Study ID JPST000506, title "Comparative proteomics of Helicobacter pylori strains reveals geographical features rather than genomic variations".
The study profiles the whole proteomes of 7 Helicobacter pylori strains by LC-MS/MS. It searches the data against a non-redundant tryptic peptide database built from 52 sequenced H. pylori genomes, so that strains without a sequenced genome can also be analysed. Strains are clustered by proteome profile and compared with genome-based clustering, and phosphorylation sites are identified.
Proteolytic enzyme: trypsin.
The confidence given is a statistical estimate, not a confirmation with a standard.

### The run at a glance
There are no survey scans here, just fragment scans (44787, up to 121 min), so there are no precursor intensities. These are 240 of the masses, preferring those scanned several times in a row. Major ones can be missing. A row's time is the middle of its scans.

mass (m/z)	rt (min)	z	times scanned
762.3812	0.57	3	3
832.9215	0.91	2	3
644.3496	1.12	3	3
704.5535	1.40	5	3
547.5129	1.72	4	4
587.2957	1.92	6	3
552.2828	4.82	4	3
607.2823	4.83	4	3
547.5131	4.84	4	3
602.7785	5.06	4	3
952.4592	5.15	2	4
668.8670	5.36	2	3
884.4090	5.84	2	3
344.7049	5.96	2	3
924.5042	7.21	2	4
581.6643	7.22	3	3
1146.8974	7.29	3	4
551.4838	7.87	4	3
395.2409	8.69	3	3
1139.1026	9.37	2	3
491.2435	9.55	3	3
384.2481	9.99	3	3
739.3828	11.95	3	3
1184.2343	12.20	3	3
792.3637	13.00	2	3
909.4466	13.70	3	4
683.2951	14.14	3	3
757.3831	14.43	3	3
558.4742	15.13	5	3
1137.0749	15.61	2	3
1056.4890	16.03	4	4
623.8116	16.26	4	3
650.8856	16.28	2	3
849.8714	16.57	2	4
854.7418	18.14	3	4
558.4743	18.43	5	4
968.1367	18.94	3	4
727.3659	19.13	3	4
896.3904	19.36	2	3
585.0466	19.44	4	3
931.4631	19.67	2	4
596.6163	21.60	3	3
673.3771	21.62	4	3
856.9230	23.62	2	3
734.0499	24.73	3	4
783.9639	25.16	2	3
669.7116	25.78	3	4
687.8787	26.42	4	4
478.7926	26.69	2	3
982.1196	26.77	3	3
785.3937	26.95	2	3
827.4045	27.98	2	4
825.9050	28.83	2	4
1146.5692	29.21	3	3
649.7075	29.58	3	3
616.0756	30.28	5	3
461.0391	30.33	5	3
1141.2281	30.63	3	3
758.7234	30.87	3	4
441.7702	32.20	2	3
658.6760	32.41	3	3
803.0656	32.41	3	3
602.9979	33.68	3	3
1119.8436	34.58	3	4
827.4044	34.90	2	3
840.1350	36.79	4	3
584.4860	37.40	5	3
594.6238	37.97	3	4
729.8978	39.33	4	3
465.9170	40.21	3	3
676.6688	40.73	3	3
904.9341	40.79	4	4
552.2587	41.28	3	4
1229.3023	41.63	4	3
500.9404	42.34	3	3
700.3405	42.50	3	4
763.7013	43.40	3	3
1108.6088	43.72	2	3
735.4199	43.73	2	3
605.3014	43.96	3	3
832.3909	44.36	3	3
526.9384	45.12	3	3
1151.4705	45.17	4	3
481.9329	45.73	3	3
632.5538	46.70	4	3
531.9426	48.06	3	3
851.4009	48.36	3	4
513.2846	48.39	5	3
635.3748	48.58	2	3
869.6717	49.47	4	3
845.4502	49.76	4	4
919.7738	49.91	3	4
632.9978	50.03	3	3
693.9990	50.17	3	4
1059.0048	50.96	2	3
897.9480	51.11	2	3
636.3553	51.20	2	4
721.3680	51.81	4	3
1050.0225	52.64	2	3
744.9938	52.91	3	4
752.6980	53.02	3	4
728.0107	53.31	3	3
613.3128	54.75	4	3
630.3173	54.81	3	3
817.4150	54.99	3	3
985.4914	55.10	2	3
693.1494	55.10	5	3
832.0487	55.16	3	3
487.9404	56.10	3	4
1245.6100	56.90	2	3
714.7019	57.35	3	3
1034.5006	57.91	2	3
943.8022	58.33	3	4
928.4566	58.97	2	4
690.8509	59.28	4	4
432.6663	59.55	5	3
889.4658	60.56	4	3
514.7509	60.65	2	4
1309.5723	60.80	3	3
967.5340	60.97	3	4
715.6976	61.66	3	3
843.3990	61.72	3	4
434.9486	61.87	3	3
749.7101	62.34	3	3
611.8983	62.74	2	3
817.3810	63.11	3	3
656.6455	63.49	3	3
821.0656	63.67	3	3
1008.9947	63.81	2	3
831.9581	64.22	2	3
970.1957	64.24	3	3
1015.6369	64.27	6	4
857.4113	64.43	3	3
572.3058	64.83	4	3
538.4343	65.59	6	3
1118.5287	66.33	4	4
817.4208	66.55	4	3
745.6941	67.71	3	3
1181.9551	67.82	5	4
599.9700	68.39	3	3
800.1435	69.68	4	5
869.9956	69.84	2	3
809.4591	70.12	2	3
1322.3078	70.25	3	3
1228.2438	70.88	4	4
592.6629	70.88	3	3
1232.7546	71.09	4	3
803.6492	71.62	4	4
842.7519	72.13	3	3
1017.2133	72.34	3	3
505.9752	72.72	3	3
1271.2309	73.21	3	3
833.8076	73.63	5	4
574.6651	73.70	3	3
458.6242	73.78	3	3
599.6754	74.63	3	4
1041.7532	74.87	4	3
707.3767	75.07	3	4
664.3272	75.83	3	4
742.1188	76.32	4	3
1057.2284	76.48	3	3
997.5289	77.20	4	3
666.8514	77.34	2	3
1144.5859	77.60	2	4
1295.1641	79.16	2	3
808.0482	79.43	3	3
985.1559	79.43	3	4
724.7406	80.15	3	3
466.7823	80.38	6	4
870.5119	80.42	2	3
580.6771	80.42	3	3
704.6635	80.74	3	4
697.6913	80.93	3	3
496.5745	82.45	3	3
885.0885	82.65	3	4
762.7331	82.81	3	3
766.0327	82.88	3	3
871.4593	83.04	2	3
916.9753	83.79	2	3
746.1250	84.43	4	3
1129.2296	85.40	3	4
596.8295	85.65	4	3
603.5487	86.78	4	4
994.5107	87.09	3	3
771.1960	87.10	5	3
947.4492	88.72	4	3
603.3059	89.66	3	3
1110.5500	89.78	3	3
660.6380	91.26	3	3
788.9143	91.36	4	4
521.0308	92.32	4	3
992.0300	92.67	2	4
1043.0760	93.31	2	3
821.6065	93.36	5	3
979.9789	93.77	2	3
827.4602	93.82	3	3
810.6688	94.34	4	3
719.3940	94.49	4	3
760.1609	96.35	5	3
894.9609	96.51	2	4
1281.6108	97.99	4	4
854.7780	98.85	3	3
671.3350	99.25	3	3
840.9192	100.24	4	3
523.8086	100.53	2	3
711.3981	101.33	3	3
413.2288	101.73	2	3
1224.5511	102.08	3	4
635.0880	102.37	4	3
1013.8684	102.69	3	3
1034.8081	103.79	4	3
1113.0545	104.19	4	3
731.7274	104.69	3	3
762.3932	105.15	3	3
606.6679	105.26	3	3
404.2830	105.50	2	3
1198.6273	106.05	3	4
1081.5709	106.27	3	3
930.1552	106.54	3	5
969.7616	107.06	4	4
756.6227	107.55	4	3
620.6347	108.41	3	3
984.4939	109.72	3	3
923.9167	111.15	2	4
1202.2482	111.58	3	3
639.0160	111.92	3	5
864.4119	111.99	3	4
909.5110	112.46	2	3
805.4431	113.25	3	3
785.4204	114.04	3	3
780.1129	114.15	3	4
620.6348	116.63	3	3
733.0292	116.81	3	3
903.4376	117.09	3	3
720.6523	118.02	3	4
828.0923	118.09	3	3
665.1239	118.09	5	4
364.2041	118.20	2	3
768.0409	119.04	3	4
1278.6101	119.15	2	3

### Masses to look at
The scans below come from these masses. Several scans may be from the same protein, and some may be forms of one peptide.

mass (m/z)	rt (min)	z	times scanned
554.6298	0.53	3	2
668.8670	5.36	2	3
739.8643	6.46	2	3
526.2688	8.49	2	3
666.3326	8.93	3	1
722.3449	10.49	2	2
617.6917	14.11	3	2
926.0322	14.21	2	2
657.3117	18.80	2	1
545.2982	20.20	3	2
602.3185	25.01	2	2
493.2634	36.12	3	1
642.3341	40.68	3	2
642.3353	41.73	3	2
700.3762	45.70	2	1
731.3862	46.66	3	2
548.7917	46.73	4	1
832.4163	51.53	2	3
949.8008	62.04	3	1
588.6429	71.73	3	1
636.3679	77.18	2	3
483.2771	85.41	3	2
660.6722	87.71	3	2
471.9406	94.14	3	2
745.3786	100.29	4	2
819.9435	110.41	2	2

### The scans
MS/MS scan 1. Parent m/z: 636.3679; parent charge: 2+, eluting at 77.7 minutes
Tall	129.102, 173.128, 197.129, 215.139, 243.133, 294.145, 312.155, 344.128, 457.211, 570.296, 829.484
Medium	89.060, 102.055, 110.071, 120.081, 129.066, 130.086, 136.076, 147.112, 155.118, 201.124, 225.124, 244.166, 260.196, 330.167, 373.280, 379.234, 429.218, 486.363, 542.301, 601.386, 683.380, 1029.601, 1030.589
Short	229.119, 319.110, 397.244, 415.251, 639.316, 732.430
Peak assignments: 147.112 (y1 +K); 260.196 (y2 +L); 373.280 (y3 +I); 486.363 (y4 +L); 601.386 (y5 +D); 732.430 (y6 +M); 829.484 (y7 +P); 415.251 (y7^2+); 1029.601 (y9 +SI); 243.133 (b2 +EI); 330.167 (b3 +S); 129.102 (y1-H2O); 130.086 (y1-NH3); 225.124 (b2-H2O); 312.155 (b3-H2O); 102.055 (a1); 215.139 (a2); 173.128 (internal IS-CO); 201.124 (internal IS); 229.119 (internal DL); 344.128 (internal PMD); 429.218 (internal SIPM); 457.211 (internal IPMD); 570.296 (internal PMDLI); 683.380 (internal PMDLIL)
What it could be:
1) EISIPMDLILK [0.99]

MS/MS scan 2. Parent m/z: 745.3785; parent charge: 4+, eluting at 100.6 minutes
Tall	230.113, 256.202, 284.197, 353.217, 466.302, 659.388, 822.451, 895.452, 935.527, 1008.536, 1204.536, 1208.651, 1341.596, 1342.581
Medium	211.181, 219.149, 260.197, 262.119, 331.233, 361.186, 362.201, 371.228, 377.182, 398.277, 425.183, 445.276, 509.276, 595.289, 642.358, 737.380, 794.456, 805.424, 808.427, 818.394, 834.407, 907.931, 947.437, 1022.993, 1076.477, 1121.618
Peak assignments: 260.197 (y2 +LK); 331.233 (y3 +A); 445.276 (y4 +N); 818.394 (y7 +EDE); 947.437 (y8 +E); 1076.477 (y9 +E); 1204.536 (y10 +Q); 1341.596 (y11 +H); 834.407 (y14^2+ +VNI); 907.931 (y15^2+ +F); 398.277 (b4); 659.388 (b6 +FN); 822.451 (b7 +Y); 935.527 (b8 +I); 642.358 (b6-NH3); 805.424 (b7-NH3); 794.456 (a7); 361.186 (internal FVN); 377.182 (internal TQF); 425.183 (internal FNY)
What it could be:
1) KVGIFNYITQFVNIHQEEEDENALK [0.99]

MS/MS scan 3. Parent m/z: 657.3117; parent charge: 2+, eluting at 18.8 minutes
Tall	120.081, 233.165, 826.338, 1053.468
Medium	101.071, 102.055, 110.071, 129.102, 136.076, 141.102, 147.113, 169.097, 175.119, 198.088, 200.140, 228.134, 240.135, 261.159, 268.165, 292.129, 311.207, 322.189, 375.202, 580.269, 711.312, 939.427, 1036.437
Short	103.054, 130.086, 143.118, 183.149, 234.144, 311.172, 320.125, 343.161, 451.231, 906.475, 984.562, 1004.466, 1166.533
Peak assignments: 175.119 (y1 +R); 322.189 (y2 +F); 451.231 (y3 +E); 580.269 (y4 +E); 711.312 (y5 +M); 826.338 (y6 +D); 939.427 (y7 +L); 1053.468 (y8 +N); 1166.533 (y9 +I); 261.159 (b2 +FI); 375.202 (b3 +N); 1036.437 (y8-NH3); 233.165 (a2); 200.140 (internal IN-CO); 228.134 (internal IN); 343.161 (internal NLD); 102.055 (imm E); 120.081 (imm F)
What it could be:
1) FINLDMEEFR [0.99]

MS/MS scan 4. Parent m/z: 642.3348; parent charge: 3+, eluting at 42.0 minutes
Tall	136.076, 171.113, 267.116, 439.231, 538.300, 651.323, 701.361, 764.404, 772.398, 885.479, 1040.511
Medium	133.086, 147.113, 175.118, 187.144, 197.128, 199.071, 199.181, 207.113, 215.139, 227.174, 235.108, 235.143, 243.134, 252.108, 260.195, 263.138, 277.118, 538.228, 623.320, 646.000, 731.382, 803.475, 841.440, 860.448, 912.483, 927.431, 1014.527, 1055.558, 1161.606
Peak assignments: 175.118 (y1 +R); 439.231 (y3 +YT); 538.300 (y4 +V); 701.361 (y5 +Y); 772.398 (y6 +A); 885.479 (y7 +I); 1014.527 (y8 +E); 1161.606 (y9 +F); 171.113 (b2 +IG); 651.323 (b7); 764.404 (b8 +I); 1040.511 (b10 +FE); 207.113 (internal AY-CO); 215.139 (internal EI-CO); 235.108 (internal AY); 235.143 (internal YV-CO); 243.134 (internal EI); 252.108 (internal HN); 263.138 (internal YV); 277.118 (internal FE); 136.076 (imm Y)
What it could be:
1) IGAASHNIFEIAYVYTR [0.99]

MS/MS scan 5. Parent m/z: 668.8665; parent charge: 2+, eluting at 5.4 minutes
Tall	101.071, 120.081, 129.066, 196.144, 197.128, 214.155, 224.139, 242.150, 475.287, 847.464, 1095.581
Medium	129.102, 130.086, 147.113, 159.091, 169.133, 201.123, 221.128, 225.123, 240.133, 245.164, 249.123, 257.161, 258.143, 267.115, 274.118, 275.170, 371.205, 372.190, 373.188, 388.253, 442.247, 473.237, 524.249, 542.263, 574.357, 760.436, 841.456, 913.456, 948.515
Peak assignments: 147.113 (y1 +K); 1095.581 (y9); 242.150 (b2 +QL); 129.102 (y1-H2O); 130.086 (y1-NH3); 224.139 (b2-H2O); 225.123 (b2-NH3); 101.071 (a1); 214.155 (a2); 373.188 (internal LQM)
What it could be:
1) QLQMIKDYGLK [0.35]

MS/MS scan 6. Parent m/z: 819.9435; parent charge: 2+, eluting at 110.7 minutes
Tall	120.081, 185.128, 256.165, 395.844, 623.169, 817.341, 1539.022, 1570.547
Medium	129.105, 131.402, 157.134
Peak assignments: 185.128 (b2 +AL); 256.165 (b3 +A); 157.134 (a2); 120.081 (imm F)
What it could be:
1) ALALFSGGLDSLLSM(ox)K [0.60]

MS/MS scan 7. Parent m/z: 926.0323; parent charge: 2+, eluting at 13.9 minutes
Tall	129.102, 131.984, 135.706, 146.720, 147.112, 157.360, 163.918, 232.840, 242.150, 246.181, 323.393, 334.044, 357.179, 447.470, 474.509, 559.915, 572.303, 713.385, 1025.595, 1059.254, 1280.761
Peak assignments: 147.112 (y1 +K); 246.181 (y2 +V); 572.303 (y5 +PND); 1025.595 (y9); 242.150 (b2 +LQ); 357.179 (b3 +D); 713.385 (b6 +KLD); 129.102 (y1-H2O)
What it could be:
1) LQDKLDILILNPNDVK [0.90]

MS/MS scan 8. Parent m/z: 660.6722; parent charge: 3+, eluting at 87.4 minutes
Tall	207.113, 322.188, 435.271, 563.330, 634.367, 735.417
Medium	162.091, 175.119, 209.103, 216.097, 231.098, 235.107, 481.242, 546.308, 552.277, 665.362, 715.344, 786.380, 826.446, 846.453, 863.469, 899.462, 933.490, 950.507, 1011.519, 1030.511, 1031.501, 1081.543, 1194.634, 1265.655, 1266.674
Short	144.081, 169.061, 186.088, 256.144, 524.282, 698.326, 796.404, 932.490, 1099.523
Peak assignments: 175.119 (y1 +R); 322.188 (y2 +F); 435.271 (y3 +L); 563.330 (y4 +Q); 634.367 (y5 +A); 735.417 (y6 +T); 863.469 (y7 +Q); 950.507 (y8 +S); 1081.543 (y9 +M); 1194.634 (y10 +L); 1265.655 (y11 +A); 235.107 (b2 +SF); 715.344 (b6); 786.380 (b7 +A); 899.462 (b8 +L); 1030.511 (b9 +M); 546.308 (y4-NH3); 846.453 (y7-NH3); 932.490 (y8-H2O); 933.490 (y8-NH3); 1099.523 (b10-H2O); 207.113 (a2); 209.103 (internal HA); 216.097 (internal SQ); 231.098 (internal TE); 481.242 (internal TEIH)
What it could be:
1) SFTEIHALMSQTAQLFR [0.50]
2) SFTEIHALMSQTAQIFR [0.50]
The I/L forms fit the peaks equally well.

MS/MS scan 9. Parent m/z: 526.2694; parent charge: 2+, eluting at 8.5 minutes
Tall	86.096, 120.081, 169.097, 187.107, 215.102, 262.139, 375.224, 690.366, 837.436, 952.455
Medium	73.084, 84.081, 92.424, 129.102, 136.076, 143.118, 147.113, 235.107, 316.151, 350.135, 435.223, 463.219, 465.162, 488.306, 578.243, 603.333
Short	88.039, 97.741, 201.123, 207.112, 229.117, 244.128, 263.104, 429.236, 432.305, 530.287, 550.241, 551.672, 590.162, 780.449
Peak assignments: 147.113 (y1 +K); 262.139 (y2 +D); 375.224 (y3 +L); 488.306 (y4 +L); 603.333 (y5 +D); 690.366 (y6 +S); 837.436 (y7 +F); 952.455 (y8 +D); 215.102 (b2 +VD); 129.102 (y1-H2O); 244.128 (y2-H2O); 187.107 (a2); 201.123 (internal DL-CO); 207.112 (internal FS-CO); 229.117 (internal DL); 235.107 (internal FS); 263.104 (internal DF); 316.151 (internal SDL); 350.135 (internal DFS); 429.236 (internal SDLL); 463.219 (internal FSDL); 465.162 (internal DFSD); 84.081 (imm K-NH3); 86.096 (imm L/I); 88.039 (imm D); 120.081 (imm F)
What it could be:
1) VDFSDLLDK [0.99]

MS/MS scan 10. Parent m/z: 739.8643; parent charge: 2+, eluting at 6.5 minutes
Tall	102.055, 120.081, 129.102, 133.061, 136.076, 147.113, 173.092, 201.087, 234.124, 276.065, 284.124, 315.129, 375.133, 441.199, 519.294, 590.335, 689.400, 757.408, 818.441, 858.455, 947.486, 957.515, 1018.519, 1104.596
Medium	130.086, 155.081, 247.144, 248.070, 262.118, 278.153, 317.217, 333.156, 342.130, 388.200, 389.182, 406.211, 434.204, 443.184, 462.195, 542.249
Peak assignments: 147.113 (y1 +K); 317.217 (y3 +LG); 757.408 (y7); 858.455 (y8 +T); 957.515 (y9 +V); 1104.596 (y10 +F); 276.065 (b2 +DC(cam)); 375.133 (b3 +V); 129.102 (y1-H2O); 130.086 (y1-NH3); 248.070 (a2); 342.130 (internal PDE); 441.199 (internal PDEV); 102.055 (imm E); 120.081 (imm F)
What it could be:
1) DC(cam)VFVTPDEVLGK [0.99]

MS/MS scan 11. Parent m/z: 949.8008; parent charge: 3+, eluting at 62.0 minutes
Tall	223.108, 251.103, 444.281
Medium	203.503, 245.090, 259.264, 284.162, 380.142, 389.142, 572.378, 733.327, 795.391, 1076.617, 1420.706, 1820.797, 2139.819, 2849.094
Peak assignments: 444.281 (y4); 572.378 (y5 +K); 1076.617 (y9); 251.103 (b2 +SY); 380.142 (b3 +E); 223.108 (a2); 284.162 (internal PVS)
What it could be:
1) SYENYEIPVSFVNDNPYLMKPSIK [0.60]

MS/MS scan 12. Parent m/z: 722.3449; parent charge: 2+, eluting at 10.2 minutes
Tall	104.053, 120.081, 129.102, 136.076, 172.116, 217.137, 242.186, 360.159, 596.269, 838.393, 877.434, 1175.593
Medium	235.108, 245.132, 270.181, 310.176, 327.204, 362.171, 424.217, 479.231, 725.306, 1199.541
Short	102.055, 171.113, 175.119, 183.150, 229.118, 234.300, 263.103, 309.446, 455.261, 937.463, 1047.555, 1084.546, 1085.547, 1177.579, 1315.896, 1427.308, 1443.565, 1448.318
Peak assignments: 310.176 (y2 +YK); 424.217 (y3 +N); 596.269 (y5 +GD); 725.306 (y6 +E); 838.393 (y7 +L); 937.463 (y8 +V); 1199.541 (y10 +DF); 245.132 (b2 +ML); 360.159 (b3 +D); 129.102 (y1-H2O); 217.137 (a2); 229.118 (internal LD); 235.108 (internal DF-CO); 263.103 (internal DF); 362.171 (internal DFV); 102.055 (imm E); 104.053 (imm M); 120.081 (imm F); 136.076 (imm Y)
What it could be:
1) MLDFVLEGDNYK [0.99]

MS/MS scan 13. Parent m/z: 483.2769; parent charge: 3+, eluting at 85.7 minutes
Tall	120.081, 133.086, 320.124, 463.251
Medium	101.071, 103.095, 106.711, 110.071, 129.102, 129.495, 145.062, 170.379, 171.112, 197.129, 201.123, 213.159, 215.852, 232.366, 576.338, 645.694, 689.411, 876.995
Peak assignments: 463.251 (y4); 576.338 (y5 +I); 689.411 (y6 +L); 320.124 (b3 +DGF); 129.102 (y1-H2O); 145.062 (a2); 201.123 (internal IS); 213.159 (internal IV); 101.071 (imm Q); 120.081 (imm F)
What it could be:
1) DGFIVVQLISQTK [0.90]

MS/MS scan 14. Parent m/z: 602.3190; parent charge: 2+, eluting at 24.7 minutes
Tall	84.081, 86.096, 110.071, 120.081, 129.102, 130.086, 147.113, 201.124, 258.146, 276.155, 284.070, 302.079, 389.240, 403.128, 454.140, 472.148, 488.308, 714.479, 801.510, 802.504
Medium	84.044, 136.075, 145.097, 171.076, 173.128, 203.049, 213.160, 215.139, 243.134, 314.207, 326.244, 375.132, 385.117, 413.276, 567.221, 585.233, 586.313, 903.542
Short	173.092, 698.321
Peak assignments: 147.113 (y1 +K); 276.155 (y2 +E); 389.240 (y3 +L); 488.308 (y4 +V); 714.479 (y6 +LL); 801.510 (y7 +S); 302.079 (b3 +C(pyrocam)SA); 403.128 (b4 +T); 129.102 (y1-H2O); 130.086 (y1-NH3); 258.146 (y2-H2O); 284.070 (b3-H2O); 385.117 (b4-H2O); 472.148 (b5-H2O); 585.233 (b6-H2O); 698.321 (b7-H2O); 203.049 (a2); 375.132 (a4); 145.097 (internal AT-CO); 173.092 (internal AT); 173.128 (internal SL-CO); 201.124 (internal SL); 213.160 (internal LV); 215.139 (internal LE-CO); 243.134 (internal LE); 314.207 (internal SLL); 326.244 (internal LLV); 413.276 (internal SLLV); 84.044 (imm E-H2O); 84.081 (imm K-NH3); 86.096 (imm L/I)
What it could be:
1) C(pyrocam)SATSLLVLEK [0.35]
2) C(pyrocam)SATSILVLEK [0.35]
The I/L forms fit the peaks equally well.

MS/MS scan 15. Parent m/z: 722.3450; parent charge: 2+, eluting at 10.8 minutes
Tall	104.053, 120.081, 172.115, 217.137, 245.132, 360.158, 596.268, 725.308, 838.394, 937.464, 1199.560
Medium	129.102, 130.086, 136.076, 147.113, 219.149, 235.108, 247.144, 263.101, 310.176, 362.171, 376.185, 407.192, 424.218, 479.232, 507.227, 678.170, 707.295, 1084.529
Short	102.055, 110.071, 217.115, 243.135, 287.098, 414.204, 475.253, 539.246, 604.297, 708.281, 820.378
The same precursor as scan 12. Recurring here: scan 12's b3, y2, y3, y5, y6, y7, y8 and y10.
Peak assignments: 147.113 (y1 +K); 310.176 (y2 +Y); 424.218 (y3 +N); 539.246 (y4 +D); 596.268 (y5 +G); 725.308 (y6 +E); 838.394 (y7 +L); 937.464 (y8 +V); 1084.529 (y9 +F); 1199.560 (y10 +D); 245.132 (b2 +ML); 360.158 (b3 +D); 507.227 (b4 +F); 129.102 (y1-H2O); 130.086 (y1-NH3); 407.192 (y3-NH3); 707.295 (y6-H2O); 708.281 (y6-NH3); 820.378 (y7-H2O); 217.137 (a2); 479.232 (a4); 219.149 (internal FV-CO); 235.108 (internal DF-CO); 243.135 (internal LE); 247.144 (internal FV); 263.101 (internal DF); 287.098 (internal GDN); 362.171 (internal DFV); 376.185 (internal LDF); 475.253 (internal LDFV); 102.055 (imm E); 104.053 (imm M); 120.081 (imm F); 136.076 (imm Y)
What it could be:
1) MLDFVLEGDNYK [0.99]

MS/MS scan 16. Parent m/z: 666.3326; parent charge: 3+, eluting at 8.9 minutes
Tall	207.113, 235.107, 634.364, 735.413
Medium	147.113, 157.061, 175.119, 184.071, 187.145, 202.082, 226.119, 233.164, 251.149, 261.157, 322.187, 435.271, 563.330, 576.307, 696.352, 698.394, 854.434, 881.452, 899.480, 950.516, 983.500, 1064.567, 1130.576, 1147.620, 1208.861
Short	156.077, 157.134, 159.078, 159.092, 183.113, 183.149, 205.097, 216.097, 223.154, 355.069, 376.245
Peak assignments: 175.119 (y1 +R); 322.187 (y2 +F); 435.271 (y3 +L); 563.330 (y4 +Q); 634.364 (y5 +A); 735.413 (y6 +T); 881.452 (y15^2+); 235.107 (b2 +SF); 207.113 (a2); 216.097 (internal SQ); 223.154 (internal IH-CO); 233.164 (internal LF-CO); 251.149 (internal IH); 261.157 (internal LF)
What it could be:
1) SFTEIHALM(ox)SQTAQLFR isolated at M+1 [0.50]
2) SFTEIHALM(ox)SQTAQIFR isolated at M+1 [0.40]
The I/L forms fit the peaks equally well.

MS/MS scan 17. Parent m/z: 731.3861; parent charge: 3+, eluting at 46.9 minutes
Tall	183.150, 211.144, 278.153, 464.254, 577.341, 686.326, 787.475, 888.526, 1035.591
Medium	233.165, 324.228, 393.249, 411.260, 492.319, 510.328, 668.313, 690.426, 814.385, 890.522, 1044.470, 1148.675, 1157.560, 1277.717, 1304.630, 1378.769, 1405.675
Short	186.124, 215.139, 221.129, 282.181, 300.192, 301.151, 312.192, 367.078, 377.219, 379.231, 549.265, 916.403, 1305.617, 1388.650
Peak assignments: 278.153 (y2 +MK); 377.219 (y3 +V); 464.254 (y4 +S); 577.341 (y5 +L); 690.426 (y6 +I); 787.475 (y7 +P); 888.526 (y8 +T); 1035.591 (y9 +F); 1148.675 (y10 +L); 1277.717 (y11 +E); 1378.769 (y12 +T); 186.124 (b2 +KG); 301.151 (b3 +D); 549.265 (b5 +FT); 686.326 (b6 +H); 814.385 (b7 +Q); 1044.470 (b9 +TE); 1157.560 (b10 +L); 1304.630 (b11 +F); 1405.675 (b12 +T); 668.313 (b6-H2O); 1388.650 (b12-NH3); 183.150 (internal PI-CO); 211.144 (internal PI); 282.181 (internal LSV-H2O); 300.192 (internal LSV); 312.192 (internal TPI); 324.228 (internal PIL); 411.260 (internal PILS); 510.328 (internal PILSV)
What it could be:
1) KGDFTHQTELFTPILSVMK [0.99]

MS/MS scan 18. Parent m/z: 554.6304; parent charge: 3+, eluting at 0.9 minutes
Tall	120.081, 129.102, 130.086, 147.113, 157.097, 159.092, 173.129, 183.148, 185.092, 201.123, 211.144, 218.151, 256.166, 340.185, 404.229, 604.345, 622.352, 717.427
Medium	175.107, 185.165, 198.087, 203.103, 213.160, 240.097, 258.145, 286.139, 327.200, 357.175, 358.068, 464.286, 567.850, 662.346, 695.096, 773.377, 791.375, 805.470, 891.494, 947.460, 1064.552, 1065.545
Peak assignments: 147.113 (y1 +K); 218.151 (y2 +A); 404.229 (y3 +W); 604.345 (y5 +SL); 717.427 (y6 +L); 891.494 (y8 +SS); 203.103 (b2 +TT); 129.102 (y1-H2O); 130.086 (y1-NH3); 201.123 (y2-NH3); 185.092 (b2-H2O); 286.139 (b3-H2O); 175.107 (a2); 183.148 (internal PL-CO); 211.144 (internal PL); 340.185 (internal PLE); 159.092 (imm W)
What it could be:
1) TTTPLEQSSLSLWAK [0.99]

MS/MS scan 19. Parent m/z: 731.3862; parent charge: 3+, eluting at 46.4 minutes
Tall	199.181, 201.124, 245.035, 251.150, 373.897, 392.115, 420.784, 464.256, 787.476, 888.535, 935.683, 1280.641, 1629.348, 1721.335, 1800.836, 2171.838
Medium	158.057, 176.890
Same precursor as scan 17. The peaks in common include scan 17's y4, y7 and y8.
Peak assignments: 464.256 (y4); 787.476 (y7 +PIL); 888.535 (y8 +T)
What it could be:
1) KGDFTHQTELFTPILSVMK [0.60]

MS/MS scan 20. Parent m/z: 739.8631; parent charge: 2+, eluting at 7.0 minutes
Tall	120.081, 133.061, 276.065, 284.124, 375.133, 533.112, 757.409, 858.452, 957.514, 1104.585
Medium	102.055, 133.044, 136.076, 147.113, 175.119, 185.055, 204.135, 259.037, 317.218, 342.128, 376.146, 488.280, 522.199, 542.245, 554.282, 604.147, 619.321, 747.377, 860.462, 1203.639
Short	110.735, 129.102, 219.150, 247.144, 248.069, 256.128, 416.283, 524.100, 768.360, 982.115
The same precursor as scan 10. Shared peaks include scan 10's b2, b3, y1, y3, y7, y8, y9 and y10.
Peak assignments: 147.113 (y1 +K); 204.135 (y2 +G); 317.218 (y3 +L); 416.283 (y4 +V); 757.409 (y7 +PDE); 858.452 (y8 +T); 957.514 (y9 +V); 1104.585 (y10 +F); 1203.639 (y11 +V); 276.065 (b2 +DC(cam)); 375.133 (b3 +V); 522.199 (b4 +F); 129.102 (y1-H2O); 248.069 (a2); 219.150 (internal VF-CO); 247.144 (internal VF); 342.128 (internal PDE); 554.282 (internal PDEVL); 102.055 (imm E); 120.081 (imm F); 133.044 (imm C(cam))
What it could be:
1) DC(cam)VFVTPDEVLGK [0.99]

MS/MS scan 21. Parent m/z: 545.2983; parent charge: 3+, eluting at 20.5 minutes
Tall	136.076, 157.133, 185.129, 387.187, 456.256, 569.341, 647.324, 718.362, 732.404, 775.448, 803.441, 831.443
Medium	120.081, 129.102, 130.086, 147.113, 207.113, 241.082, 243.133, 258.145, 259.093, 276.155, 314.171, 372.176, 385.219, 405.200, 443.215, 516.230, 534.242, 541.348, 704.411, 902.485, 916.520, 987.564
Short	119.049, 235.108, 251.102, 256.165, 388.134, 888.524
Peak assignments: 147.113 (y1 +K); 276.155 (y2 +E); 405.200 (y3 +E); 534.242 (y4 +E); 647.324 (y5 +L); 718.362 (y6 +A); 831.443 (y7 +L); 902.485 (y8 +A); 385.219 (b3 +RLD); 456.256 (b4 +A); 569.341 (b5 +L); 732.404 (b6 +Y); 803.441 (b7 +A); 916.520 (b8 +L); 987.564 (b9 +A); 129.102 (y1-H2O); 130.086 (y1-NH3); 258.145 (y2-H2O); 387.187 (y3-H2O); 516.230 (y4-H2O); 541.348 (a5); 704.411 (a6); 775.448 (a7); 888.524 (a8); 157.133 (internal AL-CO); 185.129 (internal AL); 207.113 (internal YA-CO); 235.108 (internal YA); 241.082 (internal EE-H2O); 243.133 (internal LE); 256.165 (internal ALA); 259.093 (internal EE); 314.171 (internal ALE); 372.176 (internal LEE); 388.134 (internal EEE); 443.215 (internal ALEE); 136.076 (imm Y)
What it could be:
1) RLDALYALALEEEK [0.99]

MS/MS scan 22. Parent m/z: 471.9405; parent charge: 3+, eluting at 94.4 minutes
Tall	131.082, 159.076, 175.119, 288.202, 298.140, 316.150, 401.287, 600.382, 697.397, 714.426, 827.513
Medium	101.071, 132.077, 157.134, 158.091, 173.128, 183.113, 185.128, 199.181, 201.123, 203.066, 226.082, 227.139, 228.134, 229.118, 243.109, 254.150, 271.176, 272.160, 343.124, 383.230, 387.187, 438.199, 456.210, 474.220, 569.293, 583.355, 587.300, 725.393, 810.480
Peak assignments: 175.119 (y1 +R); 288.202 (y2 +L); 401.287 (y3 +L); 600.382 (y5 +QA); 714.426 (y6 +N); 827.513 (y7 +I); 159.076 (b2 +SA); 272.160 (b3 +L); 387.187 (b4 +D); 474.220 (b5 +S); 587.300 (b6 +L); 158.091 (y1-NH3); 271.176 (y2-NH3); 583.355 (y5-NH3); 697.397 (y6-NH3); 810.480 (y7-NH3); 254.150 (b3-H2O); 456.210 (b5-H2O); 569.293 (b6-H2O); 131.082 (a2); 157.134 (internal AL-CO); 173.128 (internal SL-CO); 183.113 (internal SL-H2O); 185.128 (internal AL); 201.123 (internal SL); 203.066 (internal DS); 228.134 (internal IN); 229.118 (internal LD); 243.109 (internal NQ); 298.140 (internal LDS-H2O); 316.150 (internal LDS); 101.071 (imm Q)
What it could be:
1) SALDSLINQALLR [0.99]

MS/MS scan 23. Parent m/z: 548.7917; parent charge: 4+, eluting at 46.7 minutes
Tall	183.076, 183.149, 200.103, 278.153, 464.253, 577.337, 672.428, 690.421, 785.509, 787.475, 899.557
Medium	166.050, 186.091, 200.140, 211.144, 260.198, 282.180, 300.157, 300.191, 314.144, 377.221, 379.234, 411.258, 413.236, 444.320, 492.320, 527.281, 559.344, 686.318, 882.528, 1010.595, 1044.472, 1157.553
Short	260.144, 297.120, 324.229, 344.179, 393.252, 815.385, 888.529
The same neutral mass as scan 17, in a different charge state and at about the same time. The peaks in common include scan 17's b10, y2, y3, y4, y5, y6, y7 and y8.
Peak assignments: 278.153 (y2 +MK); 377.221 (y3 +V); 464.253 (y4 +S); 577.337 (y5 +L); 690.421 (y6 +I); 787.475 (y7 +P); 888.529 (y8 +T); 686.318 (b6); 1044.472 (b9 +QTE); 1157.553 (b10 +L); 260.144 (y2-H2O); 282.180 (internal LSV-H2O); 300.191 (internal LSV); 324.229 (internal PIL); 344.179 (internal TEL); 411.258 (internal PILS)
What it could be:
1) KGDFTHQTELFTPILSVMK [0.99]

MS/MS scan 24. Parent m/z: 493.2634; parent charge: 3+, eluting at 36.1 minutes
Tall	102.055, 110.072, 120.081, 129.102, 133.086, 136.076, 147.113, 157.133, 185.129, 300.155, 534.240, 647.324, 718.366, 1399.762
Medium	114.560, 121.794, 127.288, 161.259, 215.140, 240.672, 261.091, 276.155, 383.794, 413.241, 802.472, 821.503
Compared with scan 21, this peptide measures about 156.10 Da lighter. The peaks in common include that scan's y1, y2, y4, y5 and y6. Shifted by that mass: scan 21's b4 to 300.155 (b3 here), b5 to 413.241 (b4 here).
Peak assignments: 147.113 (y1 +K); 276.155 (y2 +E); 534.240 (y4 +EE); 647.324 (y5 +L); 718.366 (y6 +A); 300.155 (b3 +LDA); 413.241 (b4 +L); 129.102 (y1-H2O); 157.133 (internal AL-CO); 185.129 (internal AL); 102.055 (imm E); 136.076 (imm Y)
What it could be:
1) LDALYALALEEEK [0.98]

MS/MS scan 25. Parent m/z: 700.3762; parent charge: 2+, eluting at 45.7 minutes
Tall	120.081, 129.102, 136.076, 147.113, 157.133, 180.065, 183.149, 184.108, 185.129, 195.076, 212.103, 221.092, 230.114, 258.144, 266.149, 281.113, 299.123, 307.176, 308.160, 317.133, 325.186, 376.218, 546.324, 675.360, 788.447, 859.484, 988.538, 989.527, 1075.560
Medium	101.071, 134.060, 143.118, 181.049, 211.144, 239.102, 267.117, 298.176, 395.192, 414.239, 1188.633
Peak assignments: 147.113 (y1 +K); 376.218 (y3 +TQ); 546.324 (y5 +GL); 675.360 (y6 +E); 788.447 (y7 +L); 859.484 (y8 +A); 988.538 (y9 +E); 1075.560 (y10 +S); 1188.633 (y11 +L); 212.103 (b2 +NP); 325.186 (b3 +L); 129.102 (y1-H2O); 258.144 (y2-NH3); 195.076 (b2-NH3); 307.176 (b3-H2O); 308.160 (b3-NH3); 395.192 (b4-NH3); 184.108 (a2); 157.133 (internal AL-CO); 183.149 (internal PL-CO); 185.129 (internal AL); 211.144 (internal PL); 230.114 (internal TQ); 298.176 (internal PLS); 101.071 (imm Q)
What it could be:
1) NPLSEALEGLTQK [0.99]

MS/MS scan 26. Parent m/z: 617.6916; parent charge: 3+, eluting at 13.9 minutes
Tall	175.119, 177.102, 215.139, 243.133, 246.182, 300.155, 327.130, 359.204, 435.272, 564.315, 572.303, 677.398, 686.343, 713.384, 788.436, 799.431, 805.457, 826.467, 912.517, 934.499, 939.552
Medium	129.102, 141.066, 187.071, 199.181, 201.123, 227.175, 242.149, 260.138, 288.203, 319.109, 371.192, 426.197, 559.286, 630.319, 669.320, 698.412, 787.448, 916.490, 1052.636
The same neutral mass as scan 7, at another charge and at about the same time. Shared peaks include scan 7's b2, b6, y2 and y5.
Peak assignments: 246.182 (y2 +VK); 572.303 (y5 +PND); 686.343 (y6 +N); 799.431 (y7 +L); 912.517 (y8 +I); 805.457 (y14^2+); 242.149 (b2 +LQ); 713.384 (b6); 826.467 (b7 +I); 939.552 (b8 +L); 1052.636 (b9 +I); 129.102 (y1-H2O); 669.320 (y6-NH3); 199.181 (internal IL-CO); 227.175 (internal IL); 327.130 (internal PND); 426.197 (internal PNDV)
What it could be:
1) LQDKLDILILNPNDVK [0.99]

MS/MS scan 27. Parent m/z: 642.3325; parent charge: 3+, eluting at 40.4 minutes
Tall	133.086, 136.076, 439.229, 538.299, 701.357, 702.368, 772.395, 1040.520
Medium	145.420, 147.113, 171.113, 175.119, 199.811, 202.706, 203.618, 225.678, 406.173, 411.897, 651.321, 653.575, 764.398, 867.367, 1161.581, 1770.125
The same precursor as scan 4, but 2 min earlier. Recurring here: scan 4's b8, b10, y1, y3, y4, y5, y6 and y9.
Peak assignments: 175.119 (y1 +R); 439.229 (y3 +YT); 538.299 (y4 +V); 701.357 (y5 +Y); 772.395 (y6 +A); 1161.581 (y9 +FEI); 171.113 (b2 +IG); 651.321 (b7); 764.398 (b8 +I); 1040.520 (b10 +FE); 136.076 (imm Y)
What it could be:
1) IGAASHNIFEIAYVYTR [0.99]

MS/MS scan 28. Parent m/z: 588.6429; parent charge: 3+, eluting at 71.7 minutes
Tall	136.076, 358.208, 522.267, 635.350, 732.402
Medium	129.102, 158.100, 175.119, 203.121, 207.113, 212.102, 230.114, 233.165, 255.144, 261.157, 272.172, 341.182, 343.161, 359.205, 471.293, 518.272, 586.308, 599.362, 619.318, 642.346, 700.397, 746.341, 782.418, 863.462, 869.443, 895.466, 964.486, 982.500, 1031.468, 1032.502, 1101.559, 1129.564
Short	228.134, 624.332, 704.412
Peak assignments: 175.119 (y1 +R); 272.172 (y2 +P); 359.205 (y3 +S); 522.267 (y4 +Y); 635.350 (y5 +I); 782.418 (y6 +F); 869.443 (y7 +S); 518.272 (b4); 619.318 (b5 +T); 732.402 (b6 +L); 895.466 (b7 +Y); 982.500 (b8 +S); 1129.564 (b9 +F); 255.144 (y2-NH3); 964.486 (b8-H2O); 704.412 (a6); 233.165 (internal FI-CO); 261.157 (internal FI); 136.076 (imm Y)
What it could be:
1) VRFDTLYSFIYSPR [0.99]

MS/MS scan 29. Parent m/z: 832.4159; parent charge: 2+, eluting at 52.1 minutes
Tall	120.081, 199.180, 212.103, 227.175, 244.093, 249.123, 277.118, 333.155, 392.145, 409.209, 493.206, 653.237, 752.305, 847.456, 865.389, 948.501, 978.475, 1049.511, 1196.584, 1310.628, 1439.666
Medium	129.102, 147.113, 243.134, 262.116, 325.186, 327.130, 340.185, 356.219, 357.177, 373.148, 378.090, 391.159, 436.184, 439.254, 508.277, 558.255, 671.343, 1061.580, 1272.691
Peak assignments: 147.113 (y1 +K); 409.209 (y3 +FD); 508.277 (y4 +V); 847.456 (y7 +PLE); 948.501 (y8 +T); 1061.580 (y9 +L); 1272.691 (y11 +PN); 277.118 (b2 +FE); 392.145 (b3 +D); 129.102 (y1-H2O); 249.123 (a2); 325.186 (internal PNL); 327.130 (internal DPN); 340.185 (internal PLE); 439.254 (internal PLEV); 120.081 (imm F)
What it could be:
1) FEDPNLTPLEVFDK [0.99]

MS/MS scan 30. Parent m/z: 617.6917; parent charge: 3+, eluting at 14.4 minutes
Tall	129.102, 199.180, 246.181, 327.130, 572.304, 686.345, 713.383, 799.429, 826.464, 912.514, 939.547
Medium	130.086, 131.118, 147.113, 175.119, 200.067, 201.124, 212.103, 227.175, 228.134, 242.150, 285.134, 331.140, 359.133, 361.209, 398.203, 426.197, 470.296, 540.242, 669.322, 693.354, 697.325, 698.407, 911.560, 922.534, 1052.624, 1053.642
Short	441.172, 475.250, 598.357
Same precursor as scan 26. The peaks in common include scan 26's b7, b8, b9, y2, y5, y6, y7 and y8.
Peak assignments: 147.113 (y1 +K); 246.181 (y2 +V); 361.209 (y3 +D); 475.250 (y4 +N); 572.304 (y5 +P); 686.345 (y6 +N); 799.429 (y7 +L); 912.514 (y8 +I); 242.150 (b2 +LQ); 598.357 (b5 +DKL); 713.383 (b6 +D); 826.464 (b7 +I); 939.547 (b8 +L); 1052.624 (b9 +I); 129.102 (y1-H2O); 130.086 (y1-NH3); 669.322 (y6-NH3); 911.560 (a8); 199.180 (internal IL-CO); 212.103 (internal NP); 227.175 (internal IL); 228.134 (internal LN); 327.130 (internal PND); 426.197 (internal PNDV); 441.172 (internal NPND); 470.296 (internal KLDI)
What it could be:
1) LQDKLDILILNPNDVK [0.99]

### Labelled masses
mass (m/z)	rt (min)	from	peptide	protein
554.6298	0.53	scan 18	TTTPLEQSSLSLWAK	Peptidylprolyl isomerase (A0A7K1P075)
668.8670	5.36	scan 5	QLQMIKDYGLK (only a guess)	ATP-binding protein (A0A7Z6SR14), if the peptide is right
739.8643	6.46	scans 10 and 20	DC(cam)VFVTPDEVLGK	Indole-3-glycerol phosphate synthase (A0A7K1NZ03)
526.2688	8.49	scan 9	VDFSDLLDK	miaB
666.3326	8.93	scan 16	SFTEIHALM(ox)SQTAQLFR isolated at M+1 (I or L uncertain)	L-glutamate gamma-semialdehyde dehydrogenase (A0A7K1NZN3)
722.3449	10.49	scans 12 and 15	MLDFVLEGDNYK	L-glutamate gamma-semialdehyde dehydrogenase (A0A7K1NZN3)
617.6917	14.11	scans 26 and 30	LQDKLDILILNPNDVK	Peptidylprolyl isomerase (A0A7K1P075)
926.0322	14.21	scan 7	LQDKLDILILNPNDVK	Peptidylprolyl isomerase (A0A7K1P075)
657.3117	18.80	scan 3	FINLDMEEFR	L-glutamate gamma-semialdehyde dehydrogenase (A0A7K1NZN3)
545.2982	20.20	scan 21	RLDALYALALEEEK	L-glutamate gamma-semialdehyde dehydrogenase (A0A7K1NZN3)
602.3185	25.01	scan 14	C(pyrocam)SATSLLVLEK (only a guess)	L-glutamate gamma-semialdehyde dehydrogenase (A0A7K1NZN3), if the peptide is right
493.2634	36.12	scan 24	LDALYALALEEEK	L-glutamate gamma-semialdehyde dehydrogenase (A0A7K1NZN3)
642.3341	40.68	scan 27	IGAASHNIFEIAYVYTR	L-glutamate gamma-semialdehyde dehydrogenase (A0A7K1NZN3)
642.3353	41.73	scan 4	IGAASHNIFEIAYVYTR	L-glutamate gamma-semialdehyde dehydrogenase (A0A7K1NZN3)
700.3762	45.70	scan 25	NPLSEALEGLTQK	L-glutamate gamma-semialdehyde dehydrogenase (A0A7K1NZN3)
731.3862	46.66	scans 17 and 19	KGDFTHQTELFTPILSVMK	a variant or close relative of L-glutamate gamma-semialdehyde dehydrogenase (A0A7K1NZN3)
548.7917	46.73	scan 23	KGDFTHQTELFTPILSVMK	a variant or close relative of L-glutamate gamma-semialdehyde dehydrogenase (A0A7K1NZN3)
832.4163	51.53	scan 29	FEDPNLTPLEVFDK	L-glutamate gamma-semialdehyde dehydrogenase (A0A7K1NZN3)
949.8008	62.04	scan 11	SYENYEIPVSFVNDNPYLMKPSIK (uncertain)	L-glutamate gamma-semialdehyde dehydrogenase (A0A7K1NZN3), if the peptide is right
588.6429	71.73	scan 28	VRFDTLYSFIYSPR	miaB
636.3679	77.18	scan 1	EISIPMDLILK	miaB
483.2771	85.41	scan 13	DGFIVVQLISQTK	Peptidylprolyl isomerase (A0A7K1P075)
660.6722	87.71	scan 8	SFTEIHALMSQTAQLFR (I or L uncertain)	L-glutamate gamma-semialdehyde dehydrogenase (A0A7K1NZN3)
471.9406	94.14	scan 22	SALDSLINQALLR	Peptidylprolyl isomerase (A0A7K1P075)
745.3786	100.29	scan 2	KVGIFNYITQFVNIHQEEEDENALK	L-glutamate gamma-semialdehyde dehydrogenase (A0A7K1NZN3)
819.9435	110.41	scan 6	ALALFSGGLDSLLSM(ox)K (uncertain)	ATP-binding protein (A0A7Z6SR14), if the peptide is right

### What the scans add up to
- Scans 1, 9 and 28: 3 peptides of tRNA-2-methylthio-N(6)-dimethylallyladenosine synthase (miaB, P56131). These scans cover residues 164-174, 208-216 and 320-333 of its 437 residues.
- Scans 2, 3, 4, 8, 12, 15, 16, 17, 21, 23, 24, 25, 27 and 29: 10 peptides of L-glutamate gamma-semialdehyde dehydrogenase (F7218_02085, A0A7K1NZN3) or of its close relatives. Scans 11, 14 and 19 may belong here too.
- Scans 7, 13, 18, 22, 26 and 30: 4 peptides of Peptidylprolyl isomerase (F7218_04270, A0A7K1P075). These scans cover residues 90-102, 172-202 and 338-350 of its 487 residues.